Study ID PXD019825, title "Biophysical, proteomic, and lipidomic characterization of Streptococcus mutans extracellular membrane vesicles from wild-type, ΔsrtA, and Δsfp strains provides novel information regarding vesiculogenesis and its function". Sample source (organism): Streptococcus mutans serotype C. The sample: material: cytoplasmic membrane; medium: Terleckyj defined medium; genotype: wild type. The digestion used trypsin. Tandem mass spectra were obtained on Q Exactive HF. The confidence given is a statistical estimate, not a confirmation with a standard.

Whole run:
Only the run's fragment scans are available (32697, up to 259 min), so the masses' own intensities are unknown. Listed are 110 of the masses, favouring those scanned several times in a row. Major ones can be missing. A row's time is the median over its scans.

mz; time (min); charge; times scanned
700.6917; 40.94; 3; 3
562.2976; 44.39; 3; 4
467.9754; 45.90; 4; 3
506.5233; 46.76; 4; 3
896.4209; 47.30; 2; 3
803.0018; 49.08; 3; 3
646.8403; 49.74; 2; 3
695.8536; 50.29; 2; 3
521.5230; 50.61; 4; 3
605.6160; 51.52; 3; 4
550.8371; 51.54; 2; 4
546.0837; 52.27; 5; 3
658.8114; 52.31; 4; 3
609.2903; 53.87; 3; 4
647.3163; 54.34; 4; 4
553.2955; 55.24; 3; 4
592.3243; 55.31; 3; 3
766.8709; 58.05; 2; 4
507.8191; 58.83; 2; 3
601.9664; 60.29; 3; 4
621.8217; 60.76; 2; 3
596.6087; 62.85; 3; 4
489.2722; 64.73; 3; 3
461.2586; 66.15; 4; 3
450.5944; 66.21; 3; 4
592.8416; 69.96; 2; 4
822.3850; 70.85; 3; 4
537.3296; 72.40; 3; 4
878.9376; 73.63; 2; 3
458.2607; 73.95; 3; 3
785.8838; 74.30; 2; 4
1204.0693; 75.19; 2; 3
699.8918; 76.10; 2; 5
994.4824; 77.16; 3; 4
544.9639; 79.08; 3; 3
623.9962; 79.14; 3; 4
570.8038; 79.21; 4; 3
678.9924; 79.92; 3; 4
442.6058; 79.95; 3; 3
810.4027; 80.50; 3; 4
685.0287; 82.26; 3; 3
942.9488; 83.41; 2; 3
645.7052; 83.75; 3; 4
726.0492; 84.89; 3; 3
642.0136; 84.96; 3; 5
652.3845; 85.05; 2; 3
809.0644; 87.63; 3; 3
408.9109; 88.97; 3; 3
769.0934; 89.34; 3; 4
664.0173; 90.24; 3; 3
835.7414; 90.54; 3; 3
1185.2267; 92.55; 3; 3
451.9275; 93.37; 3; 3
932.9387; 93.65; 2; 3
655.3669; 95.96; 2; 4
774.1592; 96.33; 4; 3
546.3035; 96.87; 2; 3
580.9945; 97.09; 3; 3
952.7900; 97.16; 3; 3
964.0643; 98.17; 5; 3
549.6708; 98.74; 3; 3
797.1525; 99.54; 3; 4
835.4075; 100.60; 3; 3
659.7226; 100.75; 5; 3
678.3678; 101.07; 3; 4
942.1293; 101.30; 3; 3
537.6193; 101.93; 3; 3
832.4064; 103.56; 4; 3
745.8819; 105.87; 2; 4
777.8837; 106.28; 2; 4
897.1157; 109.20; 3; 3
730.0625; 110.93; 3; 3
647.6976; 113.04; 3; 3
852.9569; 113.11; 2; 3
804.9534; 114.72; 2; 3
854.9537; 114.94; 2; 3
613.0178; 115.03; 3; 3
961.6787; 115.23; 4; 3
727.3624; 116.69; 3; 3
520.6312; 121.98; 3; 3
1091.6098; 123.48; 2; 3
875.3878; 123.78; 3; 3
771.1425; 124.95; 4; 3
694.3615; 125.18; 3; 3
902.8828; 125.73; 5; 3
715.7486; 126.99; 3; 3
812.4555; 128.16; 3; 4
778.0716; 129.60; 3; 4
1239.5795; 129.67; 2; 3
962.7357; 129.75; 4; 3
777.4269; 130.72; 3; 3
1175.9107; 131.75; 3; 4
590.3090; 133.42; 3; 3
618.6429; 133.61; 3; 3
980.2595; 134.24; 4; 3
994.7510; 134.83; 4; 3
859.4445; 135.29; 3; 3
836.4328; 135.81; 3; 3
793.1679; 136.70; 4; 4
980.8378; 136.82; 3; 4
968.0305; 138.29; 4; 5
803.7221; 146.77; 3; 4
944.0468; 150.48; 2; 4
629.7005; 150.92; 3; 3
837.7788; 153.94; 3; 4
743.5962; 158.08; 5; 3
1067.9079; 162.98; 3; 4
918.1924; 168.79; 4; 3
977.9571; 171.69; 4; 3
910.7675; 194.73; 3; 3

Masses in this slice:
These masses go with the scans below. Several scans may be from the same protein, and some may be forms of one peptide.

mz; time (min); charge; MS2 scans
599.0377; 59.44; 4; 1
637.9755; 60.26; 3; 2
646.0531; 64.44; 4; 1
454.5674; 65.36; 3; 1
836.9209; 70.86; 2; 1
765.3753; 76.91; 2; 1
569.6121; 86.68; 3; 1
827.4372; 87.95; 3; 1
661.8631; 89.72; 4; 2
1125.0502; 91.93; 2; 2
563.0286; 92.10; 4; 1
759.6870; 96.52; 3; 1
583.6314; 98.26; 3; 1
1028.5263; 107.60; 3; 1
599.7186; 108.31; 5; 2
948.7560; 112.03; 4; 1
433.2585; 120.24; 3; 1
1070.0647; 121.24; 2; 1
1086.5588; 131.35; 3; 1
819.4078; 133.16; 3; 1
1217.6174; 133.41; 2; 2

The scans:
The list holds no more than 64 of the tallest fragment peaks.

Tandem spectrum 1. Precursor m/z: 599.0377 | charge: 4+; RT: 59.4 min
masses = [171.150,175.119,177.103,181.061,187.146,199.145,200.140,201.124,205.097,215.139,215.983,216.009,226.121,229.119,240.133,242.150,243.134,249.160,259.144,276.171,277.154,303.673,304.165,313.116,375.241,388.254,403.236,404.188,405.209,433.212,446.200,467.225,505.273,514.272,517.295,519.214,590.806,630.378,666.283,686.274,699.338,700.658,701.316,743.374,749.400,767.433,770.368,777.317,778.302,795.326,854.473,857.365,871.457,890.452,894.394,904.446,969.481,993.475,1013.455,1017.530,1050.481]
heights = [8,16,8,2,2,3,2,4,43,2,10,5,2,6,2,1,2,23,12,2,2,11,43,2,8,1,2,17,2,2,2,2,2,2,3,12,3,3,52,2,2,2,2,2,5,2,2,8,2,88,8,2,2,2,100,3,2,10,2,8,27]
Call: YLQSDKEDSFYYSHLELQK
Match probability: 99%
Could also be: none
Annotation:
| m/z | ion |
|---|---|
| 1050.481 | y17-NH3(2+) |
| 249.160 | a2 |
| 259.144 | b2-H2O |
| 854.473 | y7 |
| 1017.530 | y8 |
| 517.295 | y4 |
| 590.806 | y9(2+) |
| 630.378 | y5 |
| 767.433 | y6 |
| 699.338 | y11-NH3(2+) |
| 405.209 | b3 |
| 277.154 | b2 |
| 388.254 | y3 |

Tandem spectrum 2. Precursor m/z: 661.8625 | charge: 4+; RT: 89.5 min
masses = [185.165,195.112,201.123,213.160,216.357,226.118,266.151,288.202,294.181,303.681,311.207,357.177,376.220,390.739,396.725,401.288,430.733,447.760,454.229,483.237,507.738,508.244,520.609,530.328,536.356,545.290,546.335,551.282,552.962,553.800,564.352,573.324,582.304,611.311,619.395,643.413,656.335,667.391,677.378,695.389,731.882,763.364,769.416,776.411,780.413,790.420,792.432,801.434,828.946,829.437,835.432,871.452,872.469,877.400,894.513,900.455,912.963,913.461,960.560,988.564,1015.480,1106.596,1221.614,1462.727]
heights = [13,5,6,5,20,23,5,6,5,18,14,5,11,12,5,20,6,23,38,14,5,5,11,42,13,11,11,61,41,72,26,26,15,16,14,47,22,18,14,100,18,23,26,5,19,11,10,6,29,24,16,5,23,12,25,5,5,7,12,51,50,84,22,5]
Call: LVLTHMPPVPPAGIDPDNHLEILR
Match probability: 99%
Could also be: none
Annotation:
| m/z | ion |
|---|---|
| 695.389 | b6 |
| 1106.596 | y9 |
| 553.800 | y9(2+) |
| 551.282 | int PPAGID |
| 988.564 | b9 |
| 643.413 | y5 |
| 530.328 | y4 |
| 552.962 | y15(3+) |
| 454.229 | int PAGID |
| 828.946 | y15(2+) |
| 564.352 | b5 |
| 894.513 | y7 |
| 447.760 | y7(2+) |
| 226.118 | int PAG |
| 1221.614 | y10 |
| 401.288 | y3 |
| 780.413 | y14(2+) |
| 667.391 | a6 |
| 731.882 | y13(2+) |
| 611.311 | y10(2+) |
| 483.237 | int LTHM |
| 677.378 | b6-H2O |
| 536.356 | a5 |
| 185.165 | a2 |
| 390.739 | y6(2+) |
| 520.609 | y14(3+) |
| 546.335 | b5-H2O |
| 545.290 | y9-NH3(2+) |
| 288.202 | y2 |
| 195.112 | int PP |
| 266.151 | int PPA |
| 213.160 | b2 |
| 357.177 | int AGID |
| 396.725 | b7(2+) |
| 294.181 | int PPV |
Likely also present: VRIDGDIMDVAEVPELSK, 3+, precursor 662.68. Ions: y5 573.324, b6 656.335, b7 769.416, y7 801.434, y8 872.469, b8 900.455, b9 1015.480

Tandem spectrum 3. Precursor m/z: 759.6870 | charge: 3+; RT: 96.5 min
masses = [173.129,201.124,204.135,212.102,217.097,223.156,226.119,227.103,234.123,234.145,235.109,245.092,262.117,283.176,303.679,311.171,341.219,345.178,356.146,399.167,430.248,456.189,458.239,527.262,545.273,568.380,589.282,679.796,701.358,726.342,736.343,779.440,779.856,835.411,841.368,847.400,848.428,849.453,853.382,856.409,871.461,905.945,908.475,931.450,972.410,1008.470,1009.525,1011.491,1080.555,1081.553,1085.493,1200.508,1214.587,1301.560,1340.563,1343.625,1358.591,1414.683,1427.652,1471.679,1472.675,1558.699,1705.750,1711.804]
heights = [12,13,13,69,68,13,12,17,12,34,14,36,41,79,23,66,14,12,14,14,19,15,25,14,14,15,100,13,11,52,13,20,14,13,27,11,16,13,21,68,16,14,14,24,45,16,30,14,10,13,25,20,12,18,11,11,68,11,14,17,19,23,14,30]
Call: FNPGGVFSLGTDIMDHPEESK
Match probability: 99%
Could also be: none
Annotation:
| m/z | ion |
|---|---|
| 589.282 | y5 |
| 212.102 | int NP |
| 1358.591 | y12 |
| 217.097 | int FS-H2O |
| 311.171 | int PGGV |
| 726.342 | y6 |
| 972.410 | y8 |
| 262.117 | b2 |
| 245.092 | b2-NH3 |
| 234.145 | y2 |
| 841.368 | y7 |
| 1085.493 | y9 |
| 458.239 | int PGGVF |
| 931.450 | y17(2+) |
| 1558.699 | y14 |
| 853.382 | y15(2+) |
| 1200.508 | y10 |
| 1472.675 | y13 M+1 |
| 1301.560 | y11 |
| 1471.679 | y13 |
| 227.103 | int PE |
| 1008.470 | y19(2+) |
| 456.189 | b5-NH3 |
| 235.109 | int FS |
| 779.856 | y14(2+) |
| 399.167 | b4-NH3 |
| 1705.750 | y15 |
| 545.273 | int PGGVFS |
| 356.146 | int PEE |
| 201.124 | int SL |
| 679.796 | y12(2+) |
| 736.343 | y13(2+) |
| 234.123 | a2 |
| 173.129 | int SL-CO |
| 345.178 | y3-H2O |
| 1340.563 | y12-H2O |
Likely also present: HIVYTSFYNAATEATFTLAR, 3+, precursor 759.38. Ions: b6 701.358, y7 779.440, b7 848.428, y9 1009.525, b8 1011.491

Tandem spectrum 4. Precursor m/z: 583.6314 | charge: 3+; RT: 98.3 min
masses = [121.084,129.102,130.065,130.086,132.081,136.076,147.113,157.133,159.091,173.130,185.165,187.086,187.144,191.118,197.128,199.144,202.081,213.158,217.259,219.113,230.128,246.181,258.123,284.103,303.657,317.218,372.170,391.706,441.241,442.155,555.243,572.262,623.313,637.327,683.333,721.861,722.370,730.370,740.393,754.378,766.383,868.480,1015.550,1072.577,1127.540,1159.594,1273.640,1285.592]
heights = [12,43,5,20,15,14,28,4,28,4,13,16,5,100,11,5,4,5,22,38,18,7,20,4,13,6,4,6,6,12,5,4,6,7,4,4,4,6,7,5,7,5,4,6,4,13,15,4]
Call: AFAWNSGFKEFFAVK
Match probability: 99%
Could also be: none
Annotation:
| m/z | ion |
|---|---|
| 191.118 | a2 |
| 129.102 | y1-H2O |
| 219.113 | b2 |
| 147.113 | y1 |
| 159.091 | W immonium |
| 130.086 | y1-NH3 |
| 258.123 | int AW |
| 230.128 | int AW-CO |
| 1273.640 | y11 |
| 1159.594 | y10 |
| 246.181 | y2 |
| 637.327 | y11(2+) |
| 740.393 | y6 |
| 317.218 | y3 |
| 730.370 | y12(2+) |
| 1072.577 | y9 |
| 868.480 | y7 |
| 1015.550 | y8 |
| 1285.592 | b11 |
| 722.370 | y6-H2O |
| 721.861 | y12-NH3(2+) |
| 572.262 | b5-H2O |
| 202.081 | int NS |

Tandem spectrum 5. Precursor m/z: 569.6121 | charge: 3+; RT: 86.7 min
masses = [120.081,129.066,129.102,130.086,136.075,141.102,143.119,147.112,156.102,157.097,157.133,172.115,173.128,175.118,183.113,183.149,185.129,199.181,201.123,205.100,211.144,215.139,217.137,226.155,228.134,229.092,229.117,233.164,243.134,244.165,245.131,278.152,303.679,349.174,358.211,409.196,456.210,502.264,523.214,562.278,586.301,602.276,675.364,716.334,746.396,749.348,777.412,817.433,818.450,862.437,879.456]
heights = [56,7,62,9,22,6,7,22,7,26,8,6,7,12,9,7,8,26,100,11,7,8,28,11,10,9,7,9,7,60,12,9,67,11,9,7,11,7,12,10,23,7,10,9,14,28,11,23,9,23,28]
Call: MLINNMQLFEDNPK
Match probability: 99%
Could also be: none
Annotation:
| m/z | ion |
|---|---|
| 129.102 | y1-H2O |
| 244.165 | y2 |
| 120.081 | F immonium |
| 217.137 | a2 |
| 749.348 | y6 |
| 862.437 | y7 |
| 586.301 | b5 |
| 147.112 | y1 |
| 245.131 | b2 |
| 226.155 | y2-H2O |
| 456.210 | y4-NH3 |
| 358.211 | b3 |
| 130.086 | y1-NH3 |
| 602.276 | y5 |

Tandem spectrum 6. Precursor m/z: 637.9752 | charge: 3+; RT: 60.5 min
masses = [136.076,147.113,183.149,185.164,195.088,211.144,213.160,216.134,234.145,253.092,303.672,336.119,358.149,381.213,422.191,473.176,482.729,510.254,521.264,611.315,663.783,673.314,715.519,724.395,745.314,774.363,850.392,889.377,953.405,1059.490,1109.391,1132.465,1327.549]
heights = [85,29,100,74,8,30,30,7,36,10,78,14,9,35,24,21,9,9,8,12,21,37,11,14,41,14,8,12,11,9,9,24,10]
Call: VLPIYGHDQDTYEFSK
Match probability: 99%
Could also be: none
Annotation:
| m/z | ion |
|---|---|
| 183.149 | int LP-CO |
| 136.076 | Y immonium |
| 185.164 | a2 |
| 745.314 | y12(2+) |
| 673.314 | y5 |
| 234.145 | y2 |
| 381.213 | y3 |
| 211.144 | int LP |
| 213.160 | b2 |
| 147.113 | y1 |
| 1132.465 | y9 |
| 473.176 | int YGHD |
| 663.783 | y11(2+) |
| 774.363 | y6 |
| 253.092 | int HD |
| 358.149 | int YGH |
| 510.254 | y4 |
| 195.088 | int GH |
| 850.392 | y14(2+) |
| 216.134 | y2-H2O |

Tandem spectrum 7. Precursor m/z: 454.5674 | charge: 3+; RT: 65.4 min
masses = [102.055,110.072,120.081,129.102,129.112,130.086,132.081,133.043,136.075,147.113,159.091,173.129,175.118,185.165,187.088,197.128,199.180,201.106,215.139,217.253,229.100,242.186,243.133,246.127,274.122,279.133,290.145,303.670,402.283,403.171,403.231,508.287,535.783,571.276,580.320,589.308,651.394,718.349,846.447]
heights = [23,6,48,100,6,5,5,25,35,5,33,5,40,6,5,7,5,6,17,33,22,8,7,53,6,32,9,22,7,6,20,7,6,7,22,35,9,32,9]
Call: C(cam)LELKEWIDR
Match probability: 99%
Could also be: none
Annotation:
| m/z | ion |
|---|---|
| 246.127 | a2 |
| 175.118 | y1 |
| 589.308 | y4 |
| 159.091 | W immonium |
| 718.349 | y5 |
| 133.043 | a1 |
| 102.055 | E immonium |
| 403.231 | y3 |
| 290.145 | y2 |
| 846.447 | y6 |
| 403.171 | b3 |
| 535.783 | y8-H2O(2+) |
| 129.112 | R immonium |
| 274.122 | b2 |

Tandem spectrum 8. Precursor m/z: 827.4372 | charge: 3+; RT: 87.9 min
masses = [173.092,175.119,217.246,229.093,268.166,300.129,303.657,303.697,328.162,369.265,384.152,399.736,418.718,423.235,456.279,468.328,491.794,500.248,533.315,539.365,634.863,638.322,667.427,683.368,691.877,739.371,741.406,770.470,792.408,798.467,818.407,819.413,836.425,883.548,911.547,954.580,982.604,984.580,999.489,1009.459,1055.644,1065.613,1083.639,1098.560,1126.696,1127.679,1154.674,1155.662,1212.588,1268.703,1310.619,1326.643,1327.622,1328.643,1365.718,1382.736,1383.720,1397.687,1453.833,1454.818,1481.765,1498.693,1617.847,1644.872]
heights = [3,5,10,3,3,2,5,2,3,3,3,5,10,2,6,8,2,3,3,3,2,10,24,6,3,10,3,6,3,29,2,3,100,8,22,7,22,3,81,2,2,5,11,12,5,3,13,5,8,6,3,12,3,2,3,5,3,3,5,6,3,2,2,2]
Call: RVLVAQMLATANNVYPTSQTFR
Match probability: 99%
Could also be: none
Annotation:
| m/z | ion |
|---|---|
| 836.425 | y7 |
| 999.489 | y8 |
| 798.467 | b7 |
| 667.427 | b6 |
| 911.547 | b8 |
| 982.604 | b9 |
| 1154.674 | b11 |
| 1326.643 | y11 |
| 1098.560 | y9 |
| 1083.639 | b10 |
| 638.322 | y5 |
| 739.371 | y6 |
| 418.718 | y7(2+) |
| 883.548 | a8 |
| 468.328 | b4 |
| 1212.588 | y10 |
| 456.279 | b8(2+) |
| 770.470 | a7 |
| 683.368 | b13-NH3(2+) |
| 1268.703 | b12 |
| 175.119 | y1 |
| 399.736 | b7(2+) |
| 1065.613 | b10-H2O |
| 1382.736 | b13 |
| 229.093 | int NN |
| 533.315 | b10-H2O(2+) |
| 741.406 | b14(2+) |
| 328.162 | int NNV |
| 691.877 | b13(2+) |
| 173.092 | int AT |
| 819.413 | y7-NH3 |
| 1397.687 | y12 |
| 500.248 | y8(2+) |
| 1365.718 | b13-NH3 |
| 369.265 | b3 |
| 539.365 | b5 |
| 300.129 | int ANN |
| 634.863 | b12(2+) |
| 818.407 | y7-H2O |
| 1055.644 | a10 |
| 423.235 | y3 |
| 1644.872 | b15 |
| 491.794 | b9(2+) |

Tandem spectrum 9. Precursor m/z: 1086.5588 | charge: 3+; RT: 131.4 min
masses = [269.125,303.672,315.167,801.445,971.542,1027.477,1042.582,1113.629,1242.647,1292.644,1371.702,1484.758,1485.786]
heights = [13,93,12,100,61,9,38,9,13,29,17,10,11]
Call: SINATINLDAYEHIAFLEEAAGLPETVSLR
Match probability: 60%
Could also be: something else (confidence 40%)
Annotation:
| m/z | ion |
|---|---|
| 801.445 | y7 |
| 971.542 | y9 |
| 1042.582 | y10 |
| 1371.702 | y13 |
| 1242.647 | y12 |
| 315.167 | b3 |
| 1484.758 | y14 |
| 1113.629 | y11 |

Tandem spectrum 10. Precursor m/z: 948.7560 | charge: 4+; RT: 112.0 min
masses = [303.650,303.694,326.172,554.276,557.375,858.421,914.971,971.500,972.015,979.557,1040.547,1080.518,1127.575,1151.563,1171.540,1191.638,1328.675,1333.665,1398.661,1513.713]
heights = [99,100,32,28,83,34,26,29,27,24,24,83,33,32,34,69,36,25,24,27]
Call: ALNELEKEISPLDLDAVIISHYHPDHVADLGVLR
Match probability: 60%
Could also be: something else (confidence 40%)
Annotation:
| m/z | ion |
|---|---|
| 557.375 | y5 |
| 1191.638 | y11 |
| 1328.675 | y12 |
| 858.421 | y15(2+) |
| 1127.575 | b10 |
| 971.500 | y17(2+) |
| 554.276 | int PLDLD |
| 914.971 | y16(2+) |
| 979.557 | y9 |
| 1040.547 | b9 |

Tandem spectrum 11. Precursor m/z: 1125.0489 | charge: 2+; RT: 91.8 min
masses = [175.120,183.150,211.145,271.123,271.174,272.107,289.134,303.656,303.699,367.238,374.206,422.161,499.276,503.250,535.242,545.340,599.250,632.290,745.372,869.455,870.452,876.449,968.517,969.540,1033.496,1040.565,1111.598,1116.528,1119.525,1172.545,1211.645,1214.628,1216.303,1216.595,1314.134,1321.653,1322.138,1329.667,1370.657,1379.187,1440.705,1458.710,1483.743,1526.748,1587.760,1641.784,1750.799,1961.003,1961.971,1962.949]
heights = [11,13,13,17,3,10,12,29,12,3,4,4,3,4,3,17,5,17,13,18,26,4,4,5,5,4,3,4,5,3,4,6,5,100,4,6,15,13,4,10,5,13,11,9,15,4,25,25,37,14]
Call: C(cam)KPIYEELPGWSEDITGVR
Match probability: 99%
Could also be: none
Annotation:
| m/z | ion |
|---|---|
| 1216.595 | y11 |
| 1961.003 | y17 |
| 1750.799 | y15 |
| 545.340 | y5 |
| 632.290 | int PIYEE |
| 271.123 | b2-H2O |
| 1587.760 | y14 |
| 1329.667 | y12 |
| 211.145 | int PI |
| 745.372 | int PIYEEL |
| 1458.710 | y13 |
| 183.150 | int PI-CO |
| 289.134 | b2 |
| 175.120 | y1 |
| 272.107 | b2-NH3 |
| 1119.525 | y10 |
| 1033.496 | b8 |
| 1440.705 | y13-H2O |
| 1116.528 | precursor-NH3(2+) |
| 503.250 | int PIYE |
| 374.206 | int PIY |
| 876.449 | y8 |
| 535.242 | int IYEE |
| 499.276 | b4 |

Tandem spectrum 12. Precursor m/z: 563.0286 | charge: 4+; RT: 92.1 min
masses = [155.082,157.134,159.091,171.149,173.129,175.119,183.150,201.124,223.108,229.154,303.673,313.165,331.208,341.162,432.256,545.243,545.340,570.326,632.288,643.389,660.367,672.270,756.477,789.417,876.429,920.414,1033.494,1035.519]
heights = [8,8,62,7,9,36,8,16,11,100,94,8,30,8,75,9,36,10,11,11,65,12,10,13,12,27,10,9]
The same neutral mass as scan 11, in a different charge state and at about the same time. Shared peaks include that scan's b8, y1, y5 and y8.
Call: C(cam)KPIYEELPGWSEDITGVR
Match probability: 99%
Could also be: none
Annotation:
| m/z | ion |
|---|---|
| 432.256 | y4 |
| 660.367 | y6 |
| 159.091 | W immonium |
| 545.340 | y5 |
| 175.119 | y1 |
| 331.208 | y3 |
| 920.414 | b7 |
| 789.417 | y7 |
| 876.429 | y8 |
| 632.288 | int PIYEE |
| 1033.494 | b8 |
| 341.162 | int PGW |
| 155.082 | int PG |

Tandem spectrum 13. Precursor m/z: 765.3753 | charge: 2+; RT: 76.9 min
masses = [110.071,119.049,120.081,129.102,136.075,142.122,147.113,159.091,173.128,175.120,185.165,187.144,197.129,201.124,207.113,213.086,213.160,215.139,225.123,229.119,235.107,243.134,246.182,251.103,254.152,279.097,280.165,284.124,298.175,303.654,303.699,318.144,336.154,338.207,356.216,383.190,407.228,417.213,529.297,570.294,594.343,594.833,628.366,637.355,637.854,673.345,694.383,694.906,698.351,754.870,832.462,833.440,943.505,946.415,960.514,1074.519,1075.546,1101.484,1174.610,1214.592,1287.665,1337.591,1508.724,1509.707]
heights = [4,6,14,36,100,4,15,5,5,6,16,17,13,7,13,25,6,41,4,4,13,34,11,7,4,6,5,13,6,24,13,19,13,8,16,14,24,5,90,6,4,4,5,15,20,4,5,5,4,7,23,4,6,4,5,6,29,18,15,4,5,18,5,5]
Call: LTTLGC(cam)WGAYPYK
Match probability: 99%
Could also be: none
Annotation:
| m/z | ion |
|---|---|
| 136.075 | Y immonium |
| 215.139 | b2 |
| 129.102 | y1-H2O |
| 407.228 | y3 |
| 1101.484 | y9 |
| 187.144 | a2 |
| 147.113 | y1 |
| 197.129 | b2-H2O |
| 298.175 | b3-H2O |
| 570.294 | y4 |
| 159.091 | W immonium |
| 698.351 | y6 |

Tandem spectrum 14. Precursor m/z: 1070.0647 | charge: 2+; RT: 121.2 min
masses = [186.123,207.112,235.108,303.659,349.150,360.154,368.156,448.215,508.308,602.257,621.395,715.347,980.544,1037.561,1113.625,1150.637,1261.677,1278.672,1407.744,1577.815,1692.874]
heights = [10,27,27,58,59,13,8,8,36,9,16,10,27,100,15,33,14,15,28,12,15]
Call: AYNVNGLEQIGPFDITFIK
Match probability: 99%
Could also be: none
Annotation:
| m/z | ion |
|---|---|
| 1037.561 | y9 |
| 349.150 | b3 |
| 508.308 | y4 |
| 1150.637 | y10 |
| 1407.744 | y12 |
| 207.112 | a2 |
| 235.108 | b2 |
| 980.544 | y8 |
| 621.395 | y5 |
| 1261.677 | y11-NH3 |
| 360.154 | int PFD |
| 715.347 | b7-NH3 |
| 602.257 | b6-NH3 |
| 448.215 | b4 |

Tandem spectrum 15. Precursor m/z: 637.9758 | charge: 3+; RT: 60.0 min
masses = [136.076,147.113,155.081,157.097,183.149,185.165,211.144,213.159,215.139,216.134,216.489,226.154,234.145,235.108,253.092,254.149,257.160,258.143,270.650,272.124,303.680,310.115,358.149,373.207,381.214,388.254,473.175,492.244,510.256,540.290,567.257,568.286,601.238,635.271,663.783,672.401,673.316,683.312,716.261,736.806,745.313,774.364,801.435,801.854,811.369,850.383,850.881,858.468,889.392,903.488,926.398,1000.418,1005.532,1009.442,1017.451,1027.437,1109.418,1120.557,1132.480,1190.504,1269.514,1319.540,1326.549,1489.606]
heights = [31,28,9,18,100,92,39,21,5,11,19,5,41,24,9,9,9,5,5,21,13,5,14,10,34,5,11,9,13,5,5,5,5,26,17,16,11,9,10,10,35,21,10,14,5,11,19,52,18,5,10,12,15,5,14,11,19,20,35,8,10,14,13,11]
Same precursor as scan 6. Recurring here: that scan's y3, y4, y5, y6, y9, y11(2+), y12(2+) and y14(2+).
Call: VLPIYGHDQDTYEFSK
Match probability: 99%
Could also be: none
Annotation:
| m/z | ion |
|---|---|
| 183.149 | int LP-CO |
| 185.165 | a2 |
| 234.145 | y2 |
| 211.144 | int LP |
| 1132.480 | y9 |
| 745.313 | y12(2+) |
| 381.214 | y3 |
| 136.076 | Y immonium |
| 147.113 | y1 |
| 635.271 | y10(2+) |
| 235.108 | int FS |
| 774.364 | y6 |
| 213.159 | b2 |
| 850.881 | y14(2+) M+1 |
| 889.392 | y7 |
| 663.783 | y11(2+) |
| 358.149 | int YGH |
| 1017.451 | y8 |
| 801.854 | y13(2+) |
| 510.256 | y4 |
| 1326.549 | y11 |
| 1000.418 | y8-NH3 |
| 850.383 | y14(2+) |
| 1489.606 | y12 |
| 673.316 | y5 |
| 216.134 | y2-H2O |
| 473.175 | int YGHD |
| 736.806 | y12-NH3(2+) |
| 492.244 | y4-H2O |
| 253.092 | int HD |
| 683.312 | int PIYGHD |
| 567.257 | y14(3+) |
| 568.286 | int PIYGH |
| 310.115 | int GHD |

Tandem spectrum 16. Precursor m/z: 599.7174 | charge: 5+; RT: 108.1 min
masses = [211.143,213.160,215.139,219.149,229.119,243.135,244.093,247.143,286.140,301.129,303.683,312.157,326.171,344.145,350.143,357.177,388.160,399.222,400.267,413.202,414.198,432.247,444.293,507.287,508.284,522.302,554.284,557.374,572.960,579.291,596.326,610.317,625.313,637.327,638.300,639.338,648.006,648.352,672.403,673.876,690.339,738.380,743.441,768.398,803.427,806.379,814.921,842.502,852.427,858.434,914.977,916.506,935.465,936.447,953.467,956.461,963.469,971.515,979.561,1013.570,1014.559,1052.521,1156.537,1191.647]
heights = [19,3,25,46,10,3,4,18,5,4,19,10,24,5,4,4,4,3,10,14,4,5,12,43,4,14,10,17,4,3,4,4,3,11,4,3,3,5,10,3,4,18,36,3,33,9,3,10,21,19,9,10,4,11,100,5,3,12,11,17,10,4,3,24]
Call: EISPLDLDAVIISHYHPDHVADLGVLR
Match probability: 90%
Could also be: none
Annotation:
| m/z | ion |
|---|---|
| 743.441 | y7 |
| 215.139 | a2 |
| 1191.647 | y11 |
| 326.171 | int PLD |
| 858.434 | y15(2+) |
| 557.374 | y5 |
| 413.202 | int SPLD |
| 444.293 | y4 |
| 971.515 | y17(2+) |
| 979.561 | y9 |
| 637.327 | b6-H2O |
| 672.403 | y6 |
| 842.502 | y8 |
| 312.157 | b3-H2O |
| 554.284 | int PLDLD |
| 914.977 | y16(2+) |
| 344.145 | int DLD |
| 286.140 | int DAV |
| 596.326 | y11(2+) |
| 350.143 | int HPD |
| 610.317 | y16(3+) |
| 357.177 | int ADLG |
| 388.160 | int SHY |
| 399.222 | int LDAV |
| 243.135 | b2 |
| 648.006 | y17(3+) |
| 814.921 | y14(2+) |

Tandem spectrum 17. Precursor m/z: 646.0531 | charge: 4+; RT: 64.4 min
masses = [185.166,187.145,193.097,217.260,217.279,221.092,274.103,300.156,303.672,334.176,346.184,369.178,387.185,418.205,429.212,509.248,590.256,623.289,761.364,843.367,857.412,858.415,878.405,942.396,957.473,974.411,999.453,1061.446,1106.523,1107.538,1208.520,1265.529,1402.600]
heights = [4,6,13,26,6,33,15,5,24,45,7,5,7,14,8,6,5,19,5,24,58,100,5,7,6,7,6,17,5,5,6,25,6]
Call: VGDTLVIHDTGAHGFSMGYNYNGR
Match probability: 90%
Could also be: none
Annotation:
| m/z | ion |
|---|---|
| 1265.529 | y11 |
| 843.367 | y7 |
| 623.289 | y5 |
| 1061.446 | y9 |
| 274.103 | int GDT |
| 387.185 | int GDTL |
| 346.184 | y3 |
| 974.411 | y8 |
| 942.396 | y17(2+) |
| 509.248 | y4 |
| 1402.600 | y12 |
| 1208.520 | y10 |

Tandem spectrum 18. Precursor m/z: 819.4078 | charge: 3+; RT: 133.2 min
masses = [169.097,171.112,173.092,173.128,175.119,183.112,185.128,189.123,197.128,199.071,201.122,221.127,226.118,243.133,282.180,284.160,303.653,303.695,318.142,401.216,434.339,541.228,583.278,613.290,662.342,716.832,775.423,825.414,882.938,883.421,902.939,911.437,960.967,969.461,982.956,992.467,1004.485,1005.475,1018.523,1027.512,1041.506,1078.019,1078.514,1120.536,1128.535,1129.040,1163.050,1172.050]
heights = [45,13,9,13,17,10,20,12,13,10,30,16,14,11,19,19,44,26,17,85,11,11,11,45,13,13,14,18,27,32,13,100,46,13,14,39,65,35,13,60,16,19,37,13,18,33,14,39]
Call: ISTFSVGPDRDQTNILESVWGL + a sodium ion in place of a proton (+21.982 Da) (site open)
Match probability: 90%
Could also be: none
Annotation:
| m/z | ion |
|---|---|
| 911.437 | y16(2+) |
| 1004.485 | y18(2+) |
| 960.967 | y17(2+) |
| 1172.050 | y21(2+) |
| 1078.514 | y19(2+) M+1 |
| 1129.040 | y20(2+) M+1 |
| 201.122 | b2 |
| 882.938 | y15(2+) |
| 1078.019 | y19(2+) |
| 284.160 | b3-H2O |
| 1128.535 | y20(2+) |
| 825.414 | y7 |
| 1041.506 | b19(2+) |
| 1163.050 | b21(2+) |
| 982.956 | b18-H2O(2+) |
| 173.128 | a2 |
| 171.112 | y2-H2O |
| 189.123 | y2 |
| 183.112 | b2-H2O |

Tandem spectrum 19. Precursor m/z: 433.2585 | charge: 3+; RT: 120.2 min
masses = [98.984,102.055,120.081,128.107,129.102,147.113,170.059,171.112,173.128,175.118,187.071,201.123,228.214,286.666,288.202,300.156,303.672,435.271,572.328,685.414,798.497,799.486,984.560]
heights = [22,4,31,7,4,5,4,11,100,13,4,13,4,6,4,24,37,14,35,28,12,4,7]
Call: SILGEIIHFLR
Match probability: 99%
Could also be: none
Annotation:
| m/z | ion |
|---|---|
| 173.128 | a2 |
| 572.328 | y4 |
| 120.081 | F immonium |
| 685.414 | y5 |
| 300.156 | int LGE |
| 435.271 | y3 |
| 201.123 | b2 |
| 175.118 | y1 |
| 798.497 | y6 |
| 171.112 | int LG |
| 984.560 | y8 |
| 286.666 | y4(2+) |
| 102.055 | E immonium |
| 187.071 | int GE |
| 288.202 | y2 |

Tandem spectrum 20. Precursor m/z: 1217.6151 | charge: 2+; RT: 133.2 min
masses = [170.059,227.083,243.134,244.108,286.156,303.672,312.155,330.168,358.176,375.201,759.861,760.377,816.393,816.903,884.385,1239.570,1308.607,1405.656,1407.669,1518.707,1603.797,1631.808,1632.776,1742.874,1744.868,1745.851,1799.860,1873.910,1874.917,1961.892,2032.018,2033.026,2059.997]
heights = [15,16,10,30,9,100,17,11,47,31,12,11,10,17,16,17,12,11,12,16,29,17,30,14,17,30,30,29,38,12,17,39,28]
Call: ISTFSVGPDRDQTNILESVWGL
Match probability: 90%
Could also be: none
Annotation:
| m/z | ion |
|---|---|
| 2033.026 | a19 M+1 |
| 1874.917 | b17 M+1 |
| 375.201 | y3 |
| 1799.860 | y16 |
| 1603.797 | a15 |
| 1873.910 | b17 |
| 2059.997 | b19 |
| 2032.018 | a19 |
| 1744.868 | b16 |
| 1631.808 | b15 |
| 1518.707 | b14 |
| 1742.874 | y15 |
| 759.861 | b14(2+) |
| 816.393 | b15(2+) |

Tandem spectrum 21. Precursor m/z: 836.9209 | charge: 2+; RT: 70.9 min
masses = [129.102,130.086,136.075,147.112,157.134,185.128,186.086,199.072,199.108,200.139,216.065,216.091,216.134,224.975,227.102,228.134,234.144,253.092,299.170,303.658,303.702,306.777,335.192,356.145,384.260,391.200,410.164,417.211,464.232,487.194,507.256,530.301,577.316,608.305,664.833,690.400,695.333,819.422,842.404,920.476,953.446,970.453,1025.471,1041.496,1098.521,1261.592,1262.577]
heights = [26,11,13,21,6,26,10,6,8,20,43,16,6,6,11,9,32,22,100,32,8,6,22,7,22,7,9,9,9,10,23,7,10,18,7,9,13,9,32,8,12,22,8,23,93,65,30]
Call: LANLYGAQFSTC(cam)ISK
Match probability: 99%
Could also be: none
Annotation:
| m/z | ion |
|---|---|
| 299.170 | b3 |
| 1098.521 | y10 |
| 1261.592 | y11 |
| 842.404 | y7 |
| 234.144 | y2 |
| 185.128 | b2 |
| 129.102 | y1-H2O |
| 507.256 | y4 |
| 1041.496 | y9 |
| 970.453 | y8 |
| 147.112 | y1 |
| 200.139 | int NL-CO |
| 608.305 | y5 |
| 695.333 | y6 |
| 136.075 | Y immonium |
| 953.446 | y8-NH3 |
| 130.086 | y1-NH3 |
| 186.086 | int AN |
| 228.134 | int NL |
| 216.134 | y2-H2O |
| 157.134 | a2 |

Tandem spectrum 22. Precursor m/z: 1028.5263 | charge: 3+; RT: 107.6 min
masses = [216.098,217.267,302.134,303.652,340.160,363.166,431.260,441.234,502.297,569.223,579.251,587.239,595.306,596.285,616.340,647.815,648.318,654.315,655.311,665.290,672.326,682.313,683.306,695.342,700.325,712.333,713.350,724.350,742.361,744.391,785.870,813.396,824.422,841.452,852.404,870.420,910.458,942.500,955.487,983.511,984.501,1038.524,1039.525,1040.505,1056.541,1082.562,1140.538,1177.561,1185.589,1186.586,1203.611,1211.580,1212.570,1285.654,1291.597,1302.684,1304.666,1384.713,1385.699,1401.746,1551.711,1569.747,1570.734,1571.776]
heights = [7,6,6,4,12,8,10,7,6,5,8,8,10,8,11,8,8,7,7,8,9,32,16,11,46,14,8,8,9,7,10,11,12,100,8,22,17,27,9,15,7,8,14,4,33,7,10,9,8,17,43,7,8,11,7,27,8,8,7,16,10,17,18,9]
Call: none found

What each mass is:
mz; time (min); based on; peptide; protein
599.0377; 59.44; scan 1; YLQSDKEDSFYYSHLELQK; Peptidase (Q8DRR5)
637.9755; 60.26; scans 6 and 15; VLPIYGHDQDTYEFSK; MBL fold metallo-hydrolase (A0AAX1K0V8)
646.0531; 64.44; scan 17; VGDTLVIHDTGAHGFSMGYNYNGR; Diaminopimelate decarboxylase (A0AAX1K2E6)
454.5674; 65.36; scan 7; C(cam)LELKEWIDR; Peptidase (Q8DRR5)
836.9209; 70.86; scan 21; LANLYGAQFSTC(cam)ISK; Peptidase (Q8DRR5)
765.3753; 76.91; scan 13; LTTLGC(cam)WGAYPYK; MBL fold metallo-hydrolase (A0AAX1K0V8)
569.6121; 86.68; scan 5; MLINNMQLFEDNPK; Peptidase (Q8DRR5)
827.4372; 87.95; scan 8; RVLVAQMLATANNVYPTSQTFR; Peptidase (Q8DRR5)
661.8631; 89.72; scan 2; LVLTHMPPVPPAGIDPDNHLEILR; MBL fold metallo-hydrolase (A0AAX1K0V8)
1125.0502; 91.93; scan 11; C(cam)KPIYEELPGWSEDITGVR; purA
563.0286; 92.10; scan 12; C(cam)KPIYEELPGWSEDITGVR; purA
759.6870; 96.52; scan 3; FNPGGVFSLGTDIMDHPEESK; Diaminopimelate decarboxylase (A0AAX1K2E6)
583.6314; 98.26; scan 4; AFAWNSGFKEFFAVK; Diaminopimelate decarboxylase (A0AAX1K2E6)
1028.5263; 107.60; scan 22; not assigned; -
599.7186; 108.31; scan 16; EISPLDLDAVIISHYHPDHVADLGVLR; MBL fold metallo-hydrolase (A0AAX1K0V8)
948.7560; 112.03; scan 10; ALNELEKEISPLDLDAVIISHYHPDHVADLGVLR (uncertain); MBL fold metallo-hydrolase (A0AAX1K0V8), if the peptide is right
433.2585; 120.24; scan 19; SILGEIIHFLR; Peptidase (Q8DRR5)
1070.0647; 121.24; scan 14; AYNVNGLEQIGPFDITFIK; MBL fold metallo-hydrolase (A0AAX1K0V8)
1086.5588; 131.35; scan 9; SINATINLDAYEHIAFLEEAAGLPETVSLR (uncertain); Diaminopimelate decarboxylase (A0AAX1K2E6), if the peptide is right
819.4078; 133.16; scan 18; ISTFSVGPDRDQTNILESVWGL plus a sodium ion in place of a proton (+21.982 Da), site not determined; purA
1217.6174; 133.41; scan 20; ISTFSVGPDRDQTNILESVWGL; purA

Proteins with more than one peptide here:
- Scans 1, 5, 7, 8, 19 and 21: 6 peptides of Peptidase (SMU_2154c, Q8DRR5). These scans cover residues 38-59, 62-76, 100-110, 138-156, 350-363 and 379-388 of its 415 residues.
- Scans 2, 6, 13, 14, 15 and 16: 5 peptides of MBL fold metallo-hydrolase (IGS65_006335, A0AAX1K0V8). These scans cover residues 3-15, 47-73, 88-103, 114-132 and 209-232 of its 258 residues. Scan 10 may belong here too.
- Scans 3, 4 and 17: 3 peptides of Diaminopimelate decarboxylase (IGS65_000180, A0AAX1K2E6). These scans cover residues 40-54, 140-160 and 356-379 of its 416 residues. Scan 9 may belong here too.
- Scans 11, 12, 18 and 20: 2 peptides of Adenylosuccinate synthetase (purA, Q8DW14). These scans cover residues 366-384 and 408-429 of its 429 residues.